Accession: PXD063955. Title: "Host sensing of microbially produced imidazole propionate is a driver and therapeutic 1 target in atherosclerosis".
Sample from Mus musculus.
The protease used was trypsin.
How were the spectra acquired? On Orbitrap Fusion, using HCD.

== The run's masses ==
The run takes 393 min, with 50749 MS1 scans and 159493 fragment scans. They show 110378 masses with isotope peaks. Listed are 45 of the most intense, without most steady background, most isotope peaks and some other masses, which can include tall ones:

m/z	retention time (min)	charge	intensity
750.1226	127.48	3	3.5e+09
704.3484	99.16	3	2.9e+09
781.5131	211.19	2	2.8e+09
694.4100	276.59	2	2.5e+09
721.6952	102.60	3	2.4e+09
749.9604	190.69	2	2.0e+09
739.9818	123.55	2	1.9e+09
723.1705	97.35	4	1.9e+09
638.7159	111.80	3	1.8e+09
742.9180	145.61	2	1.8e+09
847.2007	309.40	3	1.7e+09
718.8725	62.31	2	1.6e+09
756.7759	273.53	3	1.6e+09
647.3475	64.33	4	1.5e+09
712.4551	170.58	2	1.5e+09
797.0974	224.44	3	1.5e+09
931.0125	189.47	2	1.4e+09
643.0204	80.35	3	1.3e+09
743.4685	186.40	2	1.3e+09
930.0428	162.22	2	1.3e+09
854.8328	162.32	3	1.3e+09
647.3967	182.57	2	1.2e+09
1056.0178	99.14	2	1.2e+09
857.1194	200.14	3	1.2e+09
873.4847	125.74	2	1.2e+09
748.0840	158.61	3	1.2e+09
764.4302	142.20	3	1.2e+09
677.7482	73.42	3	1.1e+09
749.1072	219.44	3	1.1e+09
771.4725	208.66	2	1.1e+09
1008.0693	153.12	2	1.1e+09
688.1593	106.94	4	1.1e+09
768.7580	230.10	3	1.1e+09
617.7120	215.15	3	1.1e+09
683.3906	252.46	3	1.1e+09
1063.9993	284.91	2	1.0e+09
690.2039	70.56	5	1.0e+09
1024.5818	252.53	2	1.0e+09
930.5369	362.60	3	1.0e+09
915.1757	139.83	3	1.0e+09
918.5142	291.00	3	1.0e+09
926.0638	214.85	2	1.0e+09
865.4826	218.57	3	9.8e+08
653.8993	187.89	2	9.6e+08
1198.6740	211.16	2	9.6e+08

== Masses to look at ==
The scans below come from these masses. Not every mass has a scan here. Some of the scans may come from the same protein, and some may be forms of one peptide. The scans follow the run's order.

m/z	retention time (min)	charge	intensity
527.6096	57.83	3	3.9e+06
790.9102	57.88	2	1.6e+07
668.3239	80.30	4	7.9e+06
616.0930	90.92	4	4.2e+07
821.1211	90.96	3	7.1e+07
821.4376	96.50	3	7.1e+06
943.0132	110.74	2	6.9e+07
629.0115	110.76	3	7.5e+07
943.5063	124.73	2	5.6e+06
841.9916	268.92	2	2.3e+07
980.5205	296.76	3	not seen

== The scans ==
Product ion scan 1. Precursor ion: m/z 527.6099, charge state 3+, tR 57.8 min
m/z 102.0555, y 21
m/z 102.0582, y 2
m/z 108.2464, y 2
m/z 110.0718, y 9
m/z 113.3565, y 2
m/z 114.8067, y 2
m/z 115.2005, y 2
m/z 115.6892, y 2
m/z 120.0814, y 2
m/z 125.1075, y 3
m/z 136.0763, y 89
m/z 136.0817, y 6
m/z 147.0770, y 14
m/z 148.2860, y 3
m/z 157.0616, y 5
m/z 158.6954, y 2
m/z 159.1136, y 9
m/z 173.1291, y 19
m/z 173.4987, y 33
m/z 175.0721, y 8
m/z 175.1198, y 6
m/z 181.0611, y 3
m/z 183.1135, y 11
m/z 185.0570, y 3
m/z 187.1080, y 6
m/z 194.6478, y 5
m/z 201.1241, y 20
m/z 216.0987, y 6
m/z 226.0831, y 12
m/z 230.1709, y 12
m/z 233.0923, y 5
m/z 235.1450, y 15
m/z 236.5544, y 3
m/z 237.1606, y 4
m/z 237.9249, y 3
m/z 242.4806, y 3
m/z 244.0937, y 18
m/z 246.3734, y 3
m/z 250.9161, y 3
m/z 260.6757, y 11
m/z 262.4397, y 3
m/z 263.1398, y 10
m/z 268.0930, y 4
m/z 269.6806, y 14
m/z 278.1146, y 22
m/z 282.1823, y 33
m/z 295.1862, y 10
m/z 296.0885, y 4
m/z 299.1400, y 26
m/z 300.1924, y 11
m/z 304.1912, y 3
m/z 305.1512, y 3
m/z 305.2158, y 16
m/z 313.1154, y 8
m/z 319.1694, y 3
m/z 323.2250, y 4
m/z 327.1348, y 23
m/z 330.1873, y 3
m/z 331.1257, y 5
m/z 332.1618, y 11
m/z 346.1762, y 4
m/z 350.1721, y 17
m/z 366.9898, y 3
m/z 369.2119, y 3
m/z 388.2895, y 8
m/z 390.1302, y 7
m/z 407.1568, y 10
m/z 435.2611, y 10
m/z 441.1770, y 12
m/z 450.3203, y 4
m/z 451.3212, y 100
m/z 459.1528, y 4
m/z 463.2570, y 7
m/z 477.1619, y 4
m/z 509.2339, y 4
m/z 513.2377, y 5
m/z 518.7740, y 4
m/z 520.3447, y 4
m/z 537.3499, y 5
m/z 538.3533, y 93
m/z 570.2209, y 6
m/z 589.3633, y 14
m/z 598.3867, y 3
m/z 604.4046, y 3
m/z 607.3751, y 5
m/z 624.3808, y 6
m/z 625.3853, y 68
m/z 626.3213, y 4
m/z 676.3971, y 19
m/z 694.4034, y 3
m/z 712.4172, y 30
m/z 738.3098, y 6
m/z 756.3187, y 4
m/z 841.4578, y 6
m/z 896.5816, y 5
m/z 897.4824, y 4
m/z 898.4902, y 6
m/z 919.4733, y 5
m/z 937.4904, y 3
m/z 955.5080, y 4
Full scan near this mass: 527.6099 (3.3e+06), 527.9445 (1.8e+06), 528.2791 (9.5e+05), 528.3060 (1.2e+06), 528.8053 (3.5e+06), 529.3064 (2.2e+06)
Explained peaks: 451.3212 [y1 +K[TMTpro]], 538.3533 [y2 +S], 269.6806 [y2++], 625.3853 [y3 +S], 712.4172 [y4 +S], 841.4578 [y5 +E], 955.5080 [y6 +N], 201.1241 [b2 +IS], 300.1924 [b3 +V], 463.2570 [b4 +Y], 626.3213 [b5 +Y], 520.3447 [y2-H2O], 260.6757 [y2-H2O++], 607.3751 [y3-H2O], 304.1912 [y3-H2O++], 694.4034 [y4-H2O], 937.4904 [y6-H2O], 183.1135 [b2-H2O], 282.1823 [b3-H2O], 173.1291 [a2], 435.2611 [a4], 147.0770 [internal-SS-CO], 157.0616 [internal-SS-H2O], 159.1136 [internal-SV-CO], 175.0721 [internal-SS], 187.1080 [internal-SV], 216.0987 [internal-NE-CO], 226.0831 [internal-NE-H2O], 235.1450 [internal-VY-CO], 244.0937 [internal-NE], 263.1398 [internal-VY], 278.1146 [internal-YN], 299.1400 [internal-YY-CO], 313.1154 [internal-NES-H2O], 327.1348 [internal-YY], 331.1257 [internal-NES], 332.1618 [internal-SVY-H2O], 350.1721 [internal-SVY], 407.1568 [internal-YNE], 441.1770 [internal-YYN], 513.2377 [internal-SVYY], 570.2209 [internal-YYNE], 102.0555 [imm. E], 136.0763 [imm. Y], 305.2158 [tag ion]
Sequences that fit:
- ISVYYNESSSK[TMTpro] - 99%

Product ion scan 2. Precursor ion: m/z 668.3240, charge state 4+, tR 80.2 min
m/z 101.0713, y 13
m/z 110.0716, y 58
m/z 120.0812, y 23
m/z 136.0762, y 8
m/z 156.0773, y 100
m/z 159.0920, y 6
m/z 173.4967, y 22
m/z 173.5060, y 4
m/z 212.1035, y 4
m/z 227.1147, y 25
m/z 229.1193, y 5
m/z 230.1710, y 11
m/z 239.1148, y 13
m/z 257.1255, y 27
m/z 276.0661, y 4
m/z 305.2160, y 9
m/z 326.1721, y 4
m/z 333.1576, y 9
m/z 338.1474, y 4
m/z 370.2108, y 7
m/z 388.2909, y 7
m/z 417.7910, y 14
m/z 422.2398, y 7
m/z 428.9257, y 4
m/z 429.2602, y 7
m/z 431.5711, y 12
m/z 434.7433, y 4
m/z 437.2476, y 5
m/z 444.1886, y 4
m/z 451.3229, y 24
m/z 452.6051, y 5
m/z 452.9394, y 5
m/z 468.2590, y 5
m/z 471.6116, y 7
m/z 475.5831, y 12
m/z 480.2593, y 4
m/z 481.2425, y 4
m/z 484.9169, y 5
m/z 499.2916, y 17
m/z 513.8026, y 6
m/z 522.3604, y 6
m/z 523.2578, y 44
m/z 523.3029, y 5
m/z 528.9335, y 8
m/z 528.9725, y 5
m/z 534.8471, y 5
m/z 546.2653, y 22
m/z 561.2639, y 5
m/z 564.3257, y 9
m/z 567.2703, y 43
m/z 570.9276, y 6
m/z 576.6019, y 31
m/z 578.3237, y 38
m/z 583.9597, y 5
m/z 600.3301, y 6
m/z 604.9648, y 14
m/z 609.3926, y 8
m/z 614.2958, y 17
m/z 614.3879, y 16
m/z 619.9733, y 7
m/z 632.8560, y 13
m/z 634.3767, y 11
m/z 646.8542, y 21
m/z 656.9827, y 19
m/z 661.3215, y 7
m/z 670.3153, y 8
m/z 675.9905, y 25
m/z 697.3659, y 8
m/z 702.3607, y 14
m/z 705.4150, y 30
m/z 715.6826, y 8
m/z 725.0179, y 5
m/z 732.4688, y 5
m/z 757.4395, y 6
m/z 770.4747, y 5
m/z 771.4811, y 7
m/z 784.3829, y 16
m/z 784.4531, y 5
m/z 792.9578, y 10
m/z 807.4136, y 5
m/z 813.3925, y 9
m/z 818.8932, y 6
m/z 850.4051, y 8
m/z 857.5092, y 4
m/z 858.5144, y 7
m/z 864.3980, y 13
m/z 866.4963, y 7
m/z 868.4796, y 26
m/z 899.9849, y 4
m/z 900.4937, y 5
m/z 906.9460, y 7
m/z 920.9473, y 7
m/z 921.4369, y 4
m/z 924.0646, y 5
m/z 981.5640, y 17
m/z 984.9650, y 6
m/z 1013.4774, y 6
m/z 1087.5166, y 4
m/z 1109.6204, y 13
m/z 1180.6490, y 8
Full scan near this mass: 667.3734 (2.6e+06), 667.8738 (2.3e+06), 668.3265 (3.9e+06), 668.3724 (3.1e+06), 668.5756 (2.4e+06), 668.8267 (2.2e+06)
Explained peaks: 156.0773 [y1 +H], 257.1255 [y2 +T], 370.2108 [y3 +L], 702.3607 [y6 +GFQ], 513.8026 [b3++ +[TMTpro]-K[TMTpro]EC[Carbamidomethyl]], 578.3237 [b4++ +E], 646.8542 [b5++ +H], 431.5711 [b5+++], 484.9169 [b6+++ +C[Carbamidomethyl]], 784.3829 [b7++ +D], 523.2578 [b7+++], 864.3980 [b8++ +C[Carbamidomethyl]], 576.6019 [b8+++], 920.9473 [b9++ +L], 614.2958 [b9+++], 984.9650 [b10++ +Q], 656.9827 [b10+++], 1013.4774 [b11++ +G], 675.9905 [b11+++], 725.0179 [b12+++ +F], 239.1148 [y2-H2O], 480.2593 [y4-H2O], 481.2425 [y4-NH3], 813.3925 [y7-NH3], 276.0661 [internal-C[Carbamidomethyl]D], 333.1576 [internal-QGF], 101.0713 [imm. Q], 110.0716 [imm. H], 120.0812 [imm. F], 305.2160 [tag ion]
Sequences that fit:
- [TMTpro]-K[TMTpro]EC[Carbamidomethyl]EHC[Carbamidomethyl]DC[Carbamidomethyl]LQGFQLTH - 99%

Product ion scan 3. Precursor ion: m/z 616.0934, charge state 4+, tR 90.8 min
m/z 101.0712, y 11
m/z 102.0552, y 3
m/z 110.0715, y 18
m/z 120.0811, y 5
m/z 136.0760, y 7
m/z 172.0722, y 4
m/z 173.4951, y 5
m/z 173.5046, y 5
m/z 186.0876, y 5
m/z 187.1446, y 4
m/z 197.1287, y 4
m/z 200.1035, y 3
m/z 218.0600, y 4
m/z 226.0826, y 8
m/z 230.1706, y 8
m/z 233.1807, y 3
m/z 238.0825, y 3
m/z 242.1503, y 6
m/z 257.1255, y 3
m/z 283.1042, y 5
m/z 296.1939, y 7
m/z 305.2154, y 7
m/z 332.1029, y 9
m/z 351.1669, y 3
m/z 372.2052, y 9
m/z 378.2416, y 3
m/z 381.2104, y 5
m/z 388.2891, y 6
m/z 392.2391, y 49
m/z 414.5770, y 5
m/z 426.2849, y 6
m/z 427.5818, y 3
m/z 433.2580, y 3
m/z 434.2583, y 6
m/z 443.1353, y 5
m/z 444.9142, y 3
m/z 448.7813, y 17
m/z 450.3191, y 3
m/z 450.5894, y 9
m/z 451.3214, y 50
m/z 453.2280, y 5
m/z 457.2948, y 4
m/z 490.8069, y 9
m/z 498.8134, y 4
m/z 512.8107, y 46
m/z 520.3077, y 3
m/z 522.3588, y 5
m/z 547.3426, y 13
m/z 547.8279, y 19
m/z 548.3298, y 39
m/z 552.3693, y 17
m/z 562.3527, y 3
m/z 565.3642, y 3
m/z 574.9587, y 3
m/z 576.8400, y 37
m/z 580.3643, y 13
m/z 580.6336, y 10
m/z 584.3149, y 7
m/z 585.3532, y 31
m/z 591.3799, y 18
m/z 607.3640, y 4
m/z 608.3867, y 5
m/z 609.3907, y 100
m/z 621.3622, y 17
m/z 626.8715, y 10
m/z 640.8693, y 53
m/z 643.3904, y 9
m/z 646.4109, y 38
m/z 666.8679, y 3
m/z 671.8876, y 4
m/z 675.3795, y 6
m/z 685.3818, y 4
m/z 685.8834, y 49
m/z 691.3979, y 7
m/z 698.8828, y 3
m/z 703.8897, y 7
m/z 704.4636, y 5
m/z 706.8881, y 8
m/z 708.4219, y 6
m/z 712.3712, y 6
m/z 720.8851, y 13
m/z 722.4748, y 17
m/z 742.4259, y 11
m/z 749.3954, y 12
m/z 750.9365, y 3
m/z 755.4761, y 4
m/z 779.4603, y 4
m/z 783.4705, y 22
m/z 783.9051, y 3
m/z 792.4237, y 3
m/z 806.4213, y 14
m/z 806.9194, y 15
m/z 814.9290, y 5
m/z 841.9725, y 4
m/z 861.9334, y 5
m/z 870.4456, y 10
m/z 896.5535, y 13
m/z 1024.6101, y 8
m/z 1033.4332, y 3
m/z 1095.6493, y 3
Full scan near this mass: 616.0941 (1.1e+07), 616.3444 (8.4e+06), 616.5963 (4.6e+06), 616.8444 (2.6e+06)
Explained peaks: 451.3214 [y1 +K[TMTpro]], 552.3693 [y2 +T], 609.3907 [y3 +G], 722.4748 [y4 +I], 434.2583 [b1 +[TMTpro]-E], 547.3426 [b2 +I], 646.4109 [b3 +V], 783.4705 [b4 +H], 392.2391 [b4++], 896.5535 [b5 +I], 448.7813 [b5++], 1024.6101 [b6 +Q], 512.8107 [b6++], 1095.6493 [b7 +A], 548.3298 [b7++], 576.8400 [b8++ +G], 640.8693 [b9++ +Q], 720.8851 [b10++ +C[Carbamidomethyl]], 749.3954 [b11++ +G], 806.4213 [b12++ +N], 870.4456 [b13++ +Q], 591.3799 [y3-H2O], 296.1939 [y3-H2O++], 704.4636 [y4-H2O], 712.3712 [b10-NH3++], 861.9334 [b13-NH3++], 755.4761 [a4], 172.0722 [internal-GN], 186.0876 [internal-GQ], 200.1035 [internal-QA], 218.0600 [internal-C[Carbamidomethyl]G], 242.1503 [internal-IQ], 257.1255 [internal-QAG], 332.1029 [internal-C[Carbamidomethyl]GN], 101.0712 [imm. Q], 102.0552 [imm. E], 110.0715 [imm. H], 305.2154 [tag ion], 806.9194 [b12++ 13C]
Sequences that fit:
- [TMTpro]-EIVHIQAGQC[Carbamidomethyl]GNQIGTK[TMTpro] - 99%

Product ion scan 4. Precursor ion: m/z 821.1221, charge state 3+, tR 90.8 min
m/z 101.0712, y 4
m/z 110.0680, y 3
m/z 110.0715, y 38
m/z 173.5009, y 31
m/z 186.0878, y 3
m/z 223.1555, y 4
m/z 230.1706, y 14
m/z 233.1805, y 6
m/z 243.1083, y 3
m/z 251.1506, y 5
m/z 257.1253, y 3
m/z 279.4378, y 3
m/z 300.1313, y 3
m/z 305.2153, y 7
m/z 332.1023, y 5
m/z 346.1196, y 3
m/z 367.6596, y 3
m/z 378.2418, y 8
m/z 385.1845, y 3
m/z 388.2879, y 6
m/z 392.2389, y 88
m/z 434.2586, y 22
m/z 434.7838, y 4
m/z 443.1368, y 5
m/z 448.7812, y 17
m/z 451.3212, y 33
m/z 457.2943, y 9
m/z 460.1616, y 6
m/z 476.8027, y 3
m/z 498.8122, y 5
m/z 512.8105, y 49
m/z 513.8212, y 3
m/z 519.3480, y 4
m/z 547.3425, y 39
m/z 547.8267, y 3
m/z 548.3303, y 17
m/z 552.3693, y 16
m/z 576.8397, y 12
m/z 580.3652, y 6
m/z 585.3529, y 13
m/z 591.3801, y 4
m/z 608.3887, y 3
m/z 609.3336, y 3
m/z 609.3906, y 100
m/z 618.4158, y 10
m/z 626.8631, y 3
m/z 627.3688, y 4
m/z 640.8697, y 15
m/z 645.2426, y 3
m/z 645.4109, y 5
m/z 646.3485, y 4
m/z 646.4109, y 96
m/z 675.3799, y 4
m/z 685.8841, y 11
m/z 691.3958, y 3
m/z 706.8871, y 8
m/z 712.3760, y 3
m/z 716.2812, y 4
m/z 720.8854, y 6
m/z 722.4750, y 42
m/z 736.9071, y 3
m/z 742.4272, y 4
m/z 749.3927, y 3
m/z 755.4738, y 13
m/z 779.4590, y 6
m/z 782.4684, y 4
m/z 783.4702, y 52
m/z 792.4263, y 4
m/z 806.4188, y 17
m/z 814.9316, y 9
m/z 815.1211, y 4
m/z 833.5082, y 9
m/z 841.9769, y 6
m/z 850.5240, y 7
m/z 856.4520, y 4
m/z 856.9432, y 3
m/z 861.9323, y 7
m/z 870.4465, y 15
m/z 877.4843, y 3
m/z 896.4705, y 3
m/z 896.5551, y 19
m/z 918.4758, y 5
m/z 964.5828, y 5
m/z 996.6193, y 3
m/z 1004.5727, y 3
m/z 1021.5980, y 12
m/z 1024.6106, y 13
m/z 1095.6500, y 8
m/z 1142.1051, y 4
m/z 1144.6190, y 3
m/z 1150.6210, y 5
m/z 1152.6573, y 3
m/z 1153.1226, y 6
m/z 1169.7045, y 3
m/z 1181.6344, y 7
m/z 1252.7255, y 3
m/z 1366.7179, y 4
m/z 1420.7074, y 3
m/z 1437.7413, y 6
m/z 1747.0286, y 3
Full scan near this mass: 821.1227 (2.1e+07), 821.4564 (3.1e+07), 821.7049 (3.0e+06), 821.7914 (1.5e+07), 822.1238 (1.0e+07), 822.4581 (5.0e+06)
Same neutral mass as scan 3, in a different charge state and at about the same time. Recurring here: that scan's b10++, b11++, b12++, b13++, y1, y2, y3 and y4.
Explained peaks: 451.3212 [y1 +K[TMTpro]], 552.3693 [y2 +T], 609.3906 [y3 +G], 722.4750 [y4 +I], 964.5828 [y6 +NQ], 1021.5980 [y7 +G], 1181.6344 [y8 +C[Carbamidomethyl]], 1366.7179 [y10 +GQ], 1437.7413 [y11 +A], 434.2586 [b1 +[TMTpro]-E], 547.3425 [b2 +I], 646.4109 [b3 +V], 783.4702 [b4 +H], 392.2389 [b4++], 896.5551 [b5 +I], 448.7812 [b5++], 1024.6106 [b6 +Q], 512.8105 [b6++], 1095.6500 [b7 +A], 548.3303 [b7++], 576.8397 [b8++ +G], 640.8697 [b9++ +Q], 720.8854 [b10++ +C[Carbamidomethyl]], 749.3927 [b11++ +G], 806.4188 [b12++ +N], 870.4465 [b13++ +Q], 591.3801 [y3-H2O], 833.5082 [y5-NH3], 1004.5727 [y7-NH3], 646.3485 [y9-H2O++], 712.3760 [b10-NH3++], 861.9323 [b13-NH3++], 918.4758 [b14-NH3++], 519.3480 [a2], 618.4158 [a3], 755.4738 [a4], 996.6193 [a6], 815.1211 [prec-H2O+++], 186.0878 [internal-GQ], 223.1555 [internal-HI-CO], 243.1083 [internal-NQ], 251.1506 [internal-HI], 257.1253 [internal-QAG], 300.1313 [internal-GNQ], 332.1023 [internal-C[Carbamidomethyl]GN], 346.1196 [internal-GQC[Carbamidomethyl]], 385.1845 [internal-QAGQ], 460.1616 [internal-QC[Carbamidomethyl]GN], 101.0712 [imm. Q], 110.0715 [imm. H], 305.2153 [tag ion]
Sequences that fit:
- [TMTpro]-EIVHIQAGQC[Carbamidomethyl]GNQIGTK[TMTpro] - 99%

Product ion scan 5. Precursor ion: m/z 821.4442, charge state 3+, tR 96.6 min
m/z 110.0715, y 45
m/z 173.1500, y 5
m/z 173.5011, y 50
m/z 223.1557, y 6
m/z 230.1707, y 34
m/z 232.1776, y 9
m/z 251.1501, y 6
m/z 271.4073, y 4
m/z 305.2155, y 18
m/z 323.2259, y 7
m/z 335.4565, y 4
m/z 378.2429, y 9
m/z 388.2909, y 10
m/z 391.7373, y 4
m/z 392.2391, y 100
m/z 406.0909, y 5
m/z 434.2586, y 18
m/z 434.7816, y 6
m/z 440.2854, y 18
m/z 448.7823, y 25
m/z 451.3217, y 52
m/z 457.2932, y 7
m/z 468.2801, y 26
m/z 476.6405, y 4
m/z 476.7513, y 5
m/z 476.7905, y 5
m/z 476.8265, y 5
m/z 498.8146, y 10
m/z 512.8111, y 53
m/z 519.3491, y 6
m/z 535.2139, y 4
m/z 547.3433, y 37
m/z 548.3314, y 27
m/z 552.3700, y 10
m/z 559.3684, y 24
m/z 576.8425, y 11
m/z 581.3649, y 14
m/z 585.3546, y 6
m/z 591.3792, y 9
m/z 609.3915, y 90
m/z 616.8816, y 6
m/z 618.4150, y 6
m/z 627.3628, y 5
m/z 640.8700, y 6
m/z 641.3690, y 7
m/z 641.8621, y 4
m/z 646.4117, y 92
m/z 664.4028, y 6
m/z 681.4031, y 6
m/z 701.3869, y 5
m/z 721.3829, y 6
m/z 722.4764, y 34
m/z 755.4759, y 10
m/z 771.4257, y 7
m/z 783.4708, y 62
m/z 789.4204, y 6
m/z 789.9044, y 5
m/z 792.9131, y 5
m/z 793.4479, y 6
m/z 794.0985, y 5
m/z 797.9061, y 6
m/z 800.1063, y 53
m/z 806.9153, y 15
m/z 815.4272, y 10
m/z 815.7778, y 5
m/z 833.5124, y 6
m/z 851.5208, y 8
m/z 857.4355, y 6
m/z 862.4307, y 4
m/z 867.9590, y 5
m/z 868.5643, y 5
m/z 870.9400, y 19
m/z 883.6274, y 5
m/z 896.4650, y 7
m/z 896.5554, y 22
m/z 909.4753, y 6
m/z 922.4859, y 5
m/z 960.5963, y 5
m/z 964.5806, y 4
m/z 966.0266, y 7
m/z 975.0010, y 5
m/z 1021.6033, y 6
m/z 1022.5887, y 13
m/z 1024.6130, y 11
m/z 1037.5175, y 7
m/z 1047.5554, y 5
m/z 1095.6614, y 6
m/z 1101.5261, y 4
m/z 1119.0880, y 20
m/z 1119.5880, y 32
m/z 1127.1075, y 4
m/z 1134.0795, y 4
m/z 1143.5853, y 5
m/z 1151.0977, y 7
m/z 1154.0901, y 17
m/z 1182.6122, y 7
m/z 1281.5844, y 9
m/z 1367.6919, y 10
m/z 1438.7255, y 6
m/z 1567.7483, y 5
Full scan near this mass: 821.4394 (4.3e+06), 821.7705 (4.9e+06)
Against scan 3, the neutral mass is about 0.97 Da heavier. The peaks in common include scan 3's b7, b7++, b8++, b9++, y1, y2, y3 and y4. Shifted by that mass, divided by the ion's charge: scan 3's b12++ to 806.9153, b13++ to 870.9400.
Explained peaks: 451.3217 [y1 +K[TMTpro]], 552.3700 [y2 +T], 609.3915 [y3 +G], 722.4764 [y4 +I], 1022.5887 [y7 +GN[Deamidated]Q], 1182.6122 [y8 +C[Carbamidomethyl]], 1367.6919 [y10 +GQ], 1438.7255 [y11 +A], 434.2586 [b1 +[TMTpro]-E], 547.3433 [b2 +I], 646.4117 [b3 +V], 783.4708 [b4 +H], 392.2391 [b4++], 896.5554 [b5 +I], 448.7823 [b5++], 1024.6130 [b6 +Q], 512.8111 [b6++], 1095.6614 [b7 +A], 548.3314 [b7++], 576.8425 [b8++ +G], 640.8700 [b9++ +Q], 806.9153 [b12++ +C[Carbamidomethyl]GN[Deamidated]], 870.9400 [b13++ +Q], 591.3792 [y3-H2O], 833.5124 [y5-NH3], 797.9061 [b12-H2O++], 862.4307 [b13-NH3++], 519.3491 [a2], 618.4150 [a3], 755.4759 [a4], 868.5643 [a5], 815.7778 [prec-NH3+++], 223.1557 [internal-HI-CO], 251.1501 [internal-HI], 110.0715 [imm. H], 305.2155 [tag ion], 641.3690 [b9++ 13C]
Sequences that fit:
- [TMTpro]-EIVHIQAGQC[Carbamidomethyl]GN[Deamidated]QIGTK[TMTpro] - 65%
- [TMTpro]-EIVHIQAGQC[Carbamidomethyl]GNQ[Deamidated]IGTK[TMTpro] - 25%

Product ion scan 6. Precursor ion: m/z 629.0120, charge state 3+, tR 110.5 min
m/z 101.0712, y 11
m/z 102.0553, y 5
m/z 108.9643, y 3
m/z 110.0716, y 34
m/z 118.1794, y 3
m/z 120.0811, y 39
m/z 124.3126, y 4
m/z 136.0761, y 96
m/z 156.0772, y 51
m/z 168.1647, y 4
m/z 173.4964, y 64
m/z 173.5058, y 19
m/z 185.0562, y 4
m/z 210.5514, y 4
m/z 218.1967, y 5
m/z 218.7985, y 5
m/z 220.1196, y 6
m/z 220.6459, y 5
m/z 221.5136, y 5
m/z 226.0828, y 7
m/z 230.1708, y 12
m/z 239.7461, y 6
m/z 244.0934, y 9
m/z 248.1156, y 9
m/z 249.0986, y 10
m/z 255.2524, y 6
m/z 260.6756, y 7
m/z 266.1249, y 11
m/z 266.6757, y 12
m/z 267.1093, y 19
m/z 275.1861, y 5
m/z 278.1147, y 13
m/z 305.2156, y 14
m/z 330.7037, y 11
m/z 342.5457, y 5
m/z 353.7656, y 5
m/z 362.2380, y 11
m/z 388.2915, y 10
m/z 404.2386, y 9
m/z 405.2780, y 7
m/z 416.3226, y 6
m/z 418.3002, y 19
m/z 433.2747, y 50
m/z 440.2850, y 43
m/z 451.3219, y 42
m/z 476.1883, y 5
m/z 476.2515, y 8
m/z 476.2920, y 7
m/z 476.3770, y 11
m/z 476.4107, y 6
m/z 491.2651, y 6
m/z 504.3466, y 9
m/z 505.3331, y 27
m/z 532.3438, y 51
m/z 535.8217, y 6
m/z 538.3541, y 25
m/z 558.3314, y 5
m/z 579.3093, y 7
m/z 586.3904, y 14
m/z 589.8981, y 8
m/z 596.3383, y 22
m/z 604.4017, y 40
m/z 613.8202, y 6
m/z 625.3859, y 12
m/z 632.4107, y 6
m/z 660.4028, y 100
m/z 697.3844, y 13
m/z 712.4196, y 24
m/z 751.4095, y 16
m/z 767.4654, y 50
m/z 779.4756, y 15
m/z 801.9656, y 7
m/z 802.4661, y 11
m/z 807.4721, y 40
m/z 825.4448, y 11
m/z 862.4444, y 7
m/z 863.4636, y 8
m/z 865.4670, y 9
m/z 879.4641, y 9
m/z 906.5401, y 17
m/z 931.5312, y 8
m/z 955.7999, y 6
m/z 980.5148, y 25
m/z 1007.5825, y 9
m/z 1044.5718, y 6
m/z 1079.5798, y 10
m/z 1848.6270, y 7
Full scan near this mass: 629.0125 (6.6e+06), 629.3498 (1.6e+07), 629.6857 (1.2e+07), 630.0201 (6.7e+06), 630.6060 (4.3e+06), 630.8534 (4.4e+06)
Against scan 1, the neutral mass is about 304.21 Da heavier. Recurring here: that scan's y1, y2, y3 and y4. Moved by the same mass: that scan's b2 to 505.3331, b3 to 604.4017, b4 to 767.4654.
Explained peaks: 451.3219 [y1 +K[TMTpro]], 538.3541 [y2 +S], 625.3859 [y3 +S], 712.4196 [y4 +S], 418.3002 [b1 +[TMTpro]-I], 505.3331 [b2 +S], 604.4017 [b3 +V], 767.4654 [b4 +Y], 1044.5718 [b6 +YN], 260.6756 [y2-H2O++], 586.3904 [b3-H2O], 102.0553 [imm. E], 136.0761 [imm. Y], 305.2156 [tag ion]
Sequences that fit:
- [TMTpro]-ISVYYNESSSK[TMTpro] - 99%

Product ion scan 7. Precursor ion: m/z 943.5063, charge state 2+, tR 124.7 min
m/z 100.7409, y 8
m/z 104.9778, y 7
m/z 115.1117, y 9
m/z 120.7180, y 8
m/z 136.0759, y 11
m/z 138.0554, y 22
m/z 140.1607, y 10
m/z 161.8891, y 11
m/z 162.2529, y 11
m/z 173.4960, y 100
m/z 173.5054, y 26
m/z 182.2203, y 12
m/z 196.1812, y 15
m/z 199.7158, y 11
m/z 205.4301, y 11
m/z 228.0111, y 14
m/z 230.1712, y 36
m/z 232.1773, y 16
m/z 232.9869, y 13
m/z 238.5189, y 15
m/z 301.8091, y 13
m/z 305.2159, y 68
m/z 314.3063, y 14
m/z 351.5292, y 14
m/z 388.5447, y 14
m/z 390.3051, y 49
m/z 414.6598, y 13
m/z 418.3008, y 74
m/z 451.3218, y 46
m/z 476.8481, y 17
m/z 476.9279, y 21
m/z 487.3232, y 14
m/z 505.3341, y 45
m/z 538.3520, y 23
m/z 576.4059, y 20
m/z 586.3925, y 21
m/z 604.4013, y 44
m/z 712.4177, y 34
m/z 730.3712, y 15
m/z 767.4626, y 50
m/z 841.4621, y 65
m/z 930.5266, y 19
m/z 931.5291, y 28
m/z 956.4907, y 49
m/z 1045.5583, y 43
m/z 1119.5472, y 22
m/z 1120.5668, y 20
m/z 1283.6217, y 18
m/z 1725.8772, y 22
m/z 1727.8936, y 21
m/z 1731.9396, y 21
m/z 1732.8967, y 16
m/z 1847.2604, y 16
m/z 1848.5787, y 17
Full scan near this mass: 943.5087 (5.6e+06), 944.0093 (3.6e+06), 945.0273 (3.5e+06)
Relative to scan 6, this peptide measures about 0.98 Da heavier. Recurring here: that scan's b1, b2, b3, b4, y1, y2 and y4. Shifted by that mass: scan 6's b6 to 1045.5583.
Explained peaks: 451.3218 [y1 +K[TMTpro]], 538.3520 [y2 +S], 712.4177 [y4 +SS], 841.4621 [y5 +E], 956.4907 [y6 +N[Deamidated]], 1119.5472 [y7 +Y], 418.3008 [b1 +[TMTpro]-I], 505.3341 [b2 +S], 604.4013 [b3 +V], 767.4626 [b4 +Y], 930.5266 [b5 +Y], 1045.5583 [b6 +N[Deamidated]], 487.3232 [b2-H2O], 586.3925 [b3-H2O], 390.3051 [a1], 576.4059 [a3], 136.0759 [imm. Y], 305.2159 [tag ion]
Sequences that fit:
- [TMTpro]-ISVYYN[Deamidated]ESSSK[TMTpro] - 99%

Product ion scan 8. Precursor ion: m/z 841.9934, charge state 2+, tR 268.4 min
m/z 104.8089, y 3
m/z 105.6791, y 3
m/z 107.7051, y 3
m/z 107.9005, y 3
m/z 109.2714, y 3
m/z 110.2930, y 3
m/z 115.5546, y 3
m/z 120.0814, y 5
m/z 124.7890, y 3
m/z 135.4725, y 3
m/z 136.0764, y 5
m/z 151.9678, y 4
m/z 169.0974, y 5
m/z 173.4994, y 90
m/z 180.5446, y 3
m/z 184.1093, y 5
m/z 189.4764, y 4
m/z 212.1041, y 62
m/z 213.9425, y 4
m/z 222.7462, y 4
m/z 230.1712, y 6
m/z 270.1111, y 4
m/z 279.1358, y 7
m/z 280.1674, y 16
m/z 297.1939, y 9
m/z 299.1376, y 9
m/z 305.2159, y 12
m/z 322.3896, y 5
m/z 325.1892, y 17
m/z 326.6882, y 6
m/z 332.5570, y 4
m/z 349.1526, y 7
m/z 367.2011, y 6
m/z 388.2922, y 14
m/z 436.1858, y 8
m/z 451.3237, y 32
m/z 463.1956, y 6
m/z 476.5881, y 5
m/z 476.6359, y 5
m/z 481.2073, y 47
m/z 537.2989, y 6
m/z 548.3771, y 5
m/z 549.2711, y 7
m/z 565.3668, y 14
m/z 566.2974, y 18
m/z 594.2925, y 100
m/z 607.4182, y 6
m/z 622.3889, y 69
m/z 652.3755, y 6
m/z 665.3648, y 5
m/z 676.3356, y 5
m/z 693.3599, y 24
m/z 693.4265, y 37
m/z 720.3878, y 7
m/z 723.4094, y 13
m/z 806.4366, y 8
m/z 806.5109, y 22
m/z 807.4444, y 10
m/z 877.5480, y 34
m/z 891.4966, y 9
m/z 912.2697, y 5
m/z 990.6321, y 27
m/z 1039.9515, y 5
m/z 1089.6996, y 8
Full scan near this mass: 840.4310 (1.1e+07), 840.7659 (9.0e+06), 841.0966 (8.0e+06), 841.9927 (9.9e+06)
Explained peaks: 451.3237 [y1 +K[TMTpro]], 565.3668 [y2 +N], 693.4265 [y3 +Q], 806.5109 [y4 +I], 877.5480 [y5 +A], 990.6321 [y6 +L], 693.3599 [b3 +[TMTpro]-EQM], 676.3356 [b3-NH3], 665.3648 [a3], 305.2159 [tag ion]
Sequences that fit:
- [TMTpro]-EQMLAIQNK[TMTpro] - 99%

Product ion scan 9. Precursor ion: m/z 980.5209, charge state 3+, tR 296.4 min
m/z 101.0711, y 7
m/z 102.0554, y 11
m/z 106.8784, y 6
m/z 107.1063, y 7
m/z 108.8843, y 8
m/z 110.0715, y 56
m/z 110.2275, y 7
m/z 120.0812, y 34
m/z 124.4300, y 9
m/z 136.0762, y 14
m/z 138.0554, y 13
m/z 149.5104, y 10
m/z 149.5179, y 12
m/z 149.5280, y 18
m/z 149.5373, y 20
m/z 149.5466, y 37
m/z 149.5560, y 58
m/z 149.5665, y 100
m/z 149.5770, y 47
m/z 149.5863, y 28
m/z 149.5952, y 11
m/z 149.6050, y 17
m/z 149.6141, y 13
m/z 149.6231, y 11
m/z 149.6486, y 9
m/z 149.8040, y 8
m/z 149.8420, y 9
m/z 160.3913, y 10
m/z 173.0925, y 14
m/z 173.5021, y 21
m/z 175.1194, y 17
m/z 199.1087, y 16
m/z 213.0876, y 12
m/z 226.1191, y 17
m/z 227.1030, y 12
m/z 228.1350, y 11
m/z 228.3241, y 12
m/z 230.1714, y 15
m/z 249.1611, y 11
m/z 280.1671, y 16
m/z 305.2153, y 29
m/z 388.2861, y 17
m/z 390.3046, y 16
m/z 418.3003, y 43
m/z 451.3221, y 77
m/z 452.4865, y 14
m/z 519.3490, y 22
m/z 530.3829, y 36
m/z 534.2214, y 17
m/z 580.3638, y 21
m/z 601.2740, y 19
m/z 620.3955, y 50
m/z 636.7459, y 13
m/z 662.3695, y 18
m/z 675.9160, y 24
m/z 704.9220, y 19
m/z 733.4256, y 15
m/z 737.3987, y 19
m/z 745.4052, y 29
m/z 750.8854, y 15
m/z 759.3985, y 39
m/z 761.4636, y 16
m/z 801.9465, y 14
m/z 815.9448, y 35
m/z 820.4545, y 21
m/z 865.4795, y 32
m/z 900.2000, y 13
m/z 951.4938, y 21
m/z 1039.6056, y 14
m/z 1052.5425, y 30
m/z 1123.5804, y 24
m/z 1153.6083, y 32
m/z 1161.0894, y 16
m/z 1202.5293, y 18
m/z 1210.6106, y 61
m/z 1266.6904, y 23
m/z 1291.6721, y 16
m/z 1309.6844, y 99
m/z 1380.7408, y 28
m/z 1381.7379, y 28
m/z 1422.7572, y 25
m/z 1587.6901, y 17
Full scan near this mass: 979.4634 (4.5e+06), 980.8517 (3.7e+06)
Explained peaks: 175.1194 [y1 +R], 733.4256 [y7], 820.4545 [y8 +S], 951.4938 [y9 +M], 1052.5425 [y10 +T], 1123.5804 [y11 +A], 1210.6106 [y12 +S], 1309.6844 [y13 +V], 1422.7572 [y14 +L], 418.3003 [b1 +[TMTpro]-L], 519.3490 [b2 +T], 620.3955 [b3 +T], 1153.6083 [b8], 1266.6904 [b9 +L], 1380.7408 [b10 +N], 759.3985 [b11++ +H], 815.9448 [b12++ +L], 865.4795 [b13++ +V], 280.1671 [y5-H2O++], 1291.6721 [y13-H2O], 750.8854 [b11-NH3++], 390.3046 [a1], 534.2214 [internal-PTYGD], 110.0715 [imm. H], 136.0762 [imm. Y], 305.2153 [tag ion], 1381.7379 [b10 13C]
Sequences that fit:
- [TMTpro]-LTTPTYGDLNHLVSATMSGVTTSLR - 99%

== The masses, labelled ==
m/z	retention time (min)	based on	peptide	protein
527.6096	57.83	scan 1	ISVYYNESSSK[TMTpro]	Tubb6
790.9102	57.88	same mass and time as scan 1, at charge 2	ISVYYNESSSK[TMTpro]	Tubb6
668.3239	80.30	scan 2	[TMTpro]-K[TMTpro]EC[Carbamidomethyl]EHC[Carbamidomethyl]DC[Carbamidomethyl]LQGFQLTH	Tubb6
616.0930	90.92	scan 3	[TMTpro]-EIVHIQAGQC[Carbamidomethyl]GNQIGTK[TMTpro]	Tubb6
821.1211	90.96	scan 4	[TMTpro]-EIVHIQAGQC[Carbamidomethyl]GNQIGTK[TMTpro]	Tubb6
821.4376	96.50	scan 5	[TMTpro]-EIVHIQAGQC[Carbamidomethyl]GN[Deamidated]QIGTK[TMTpro] (site uncertain)	Tubb6
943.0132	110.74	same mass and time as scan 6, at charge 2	[TMTpro]-ISVYYNESSSK[TMTpro]	Tubb6
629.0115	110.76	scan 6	[TMTpro]-ISVYYNESSSK[TMTpro]	Tubb6
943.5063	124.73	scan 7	[TMTpro]-ISVYYN[Deamidated]ESSSK[TMTpro]	Tubb6
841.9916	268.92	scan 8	[TMTpro]-EQMLAIQNK[TMTpro]	Tubb6
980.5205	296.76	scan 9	[TMTpro]-LTTPTYGDLNHLVSATMSGVTTSLR	Tubb6

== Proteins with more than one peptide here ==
- Scans 1, 2, 3, 4, 5, 6, 7, 8 and 9: 5 peptides of Tubulin beta-6 chain (Tubb6, Q922F4). These scans cover residues 3-19, 47-57, 122-137, 217-241 and 328-336 of its 447 residues.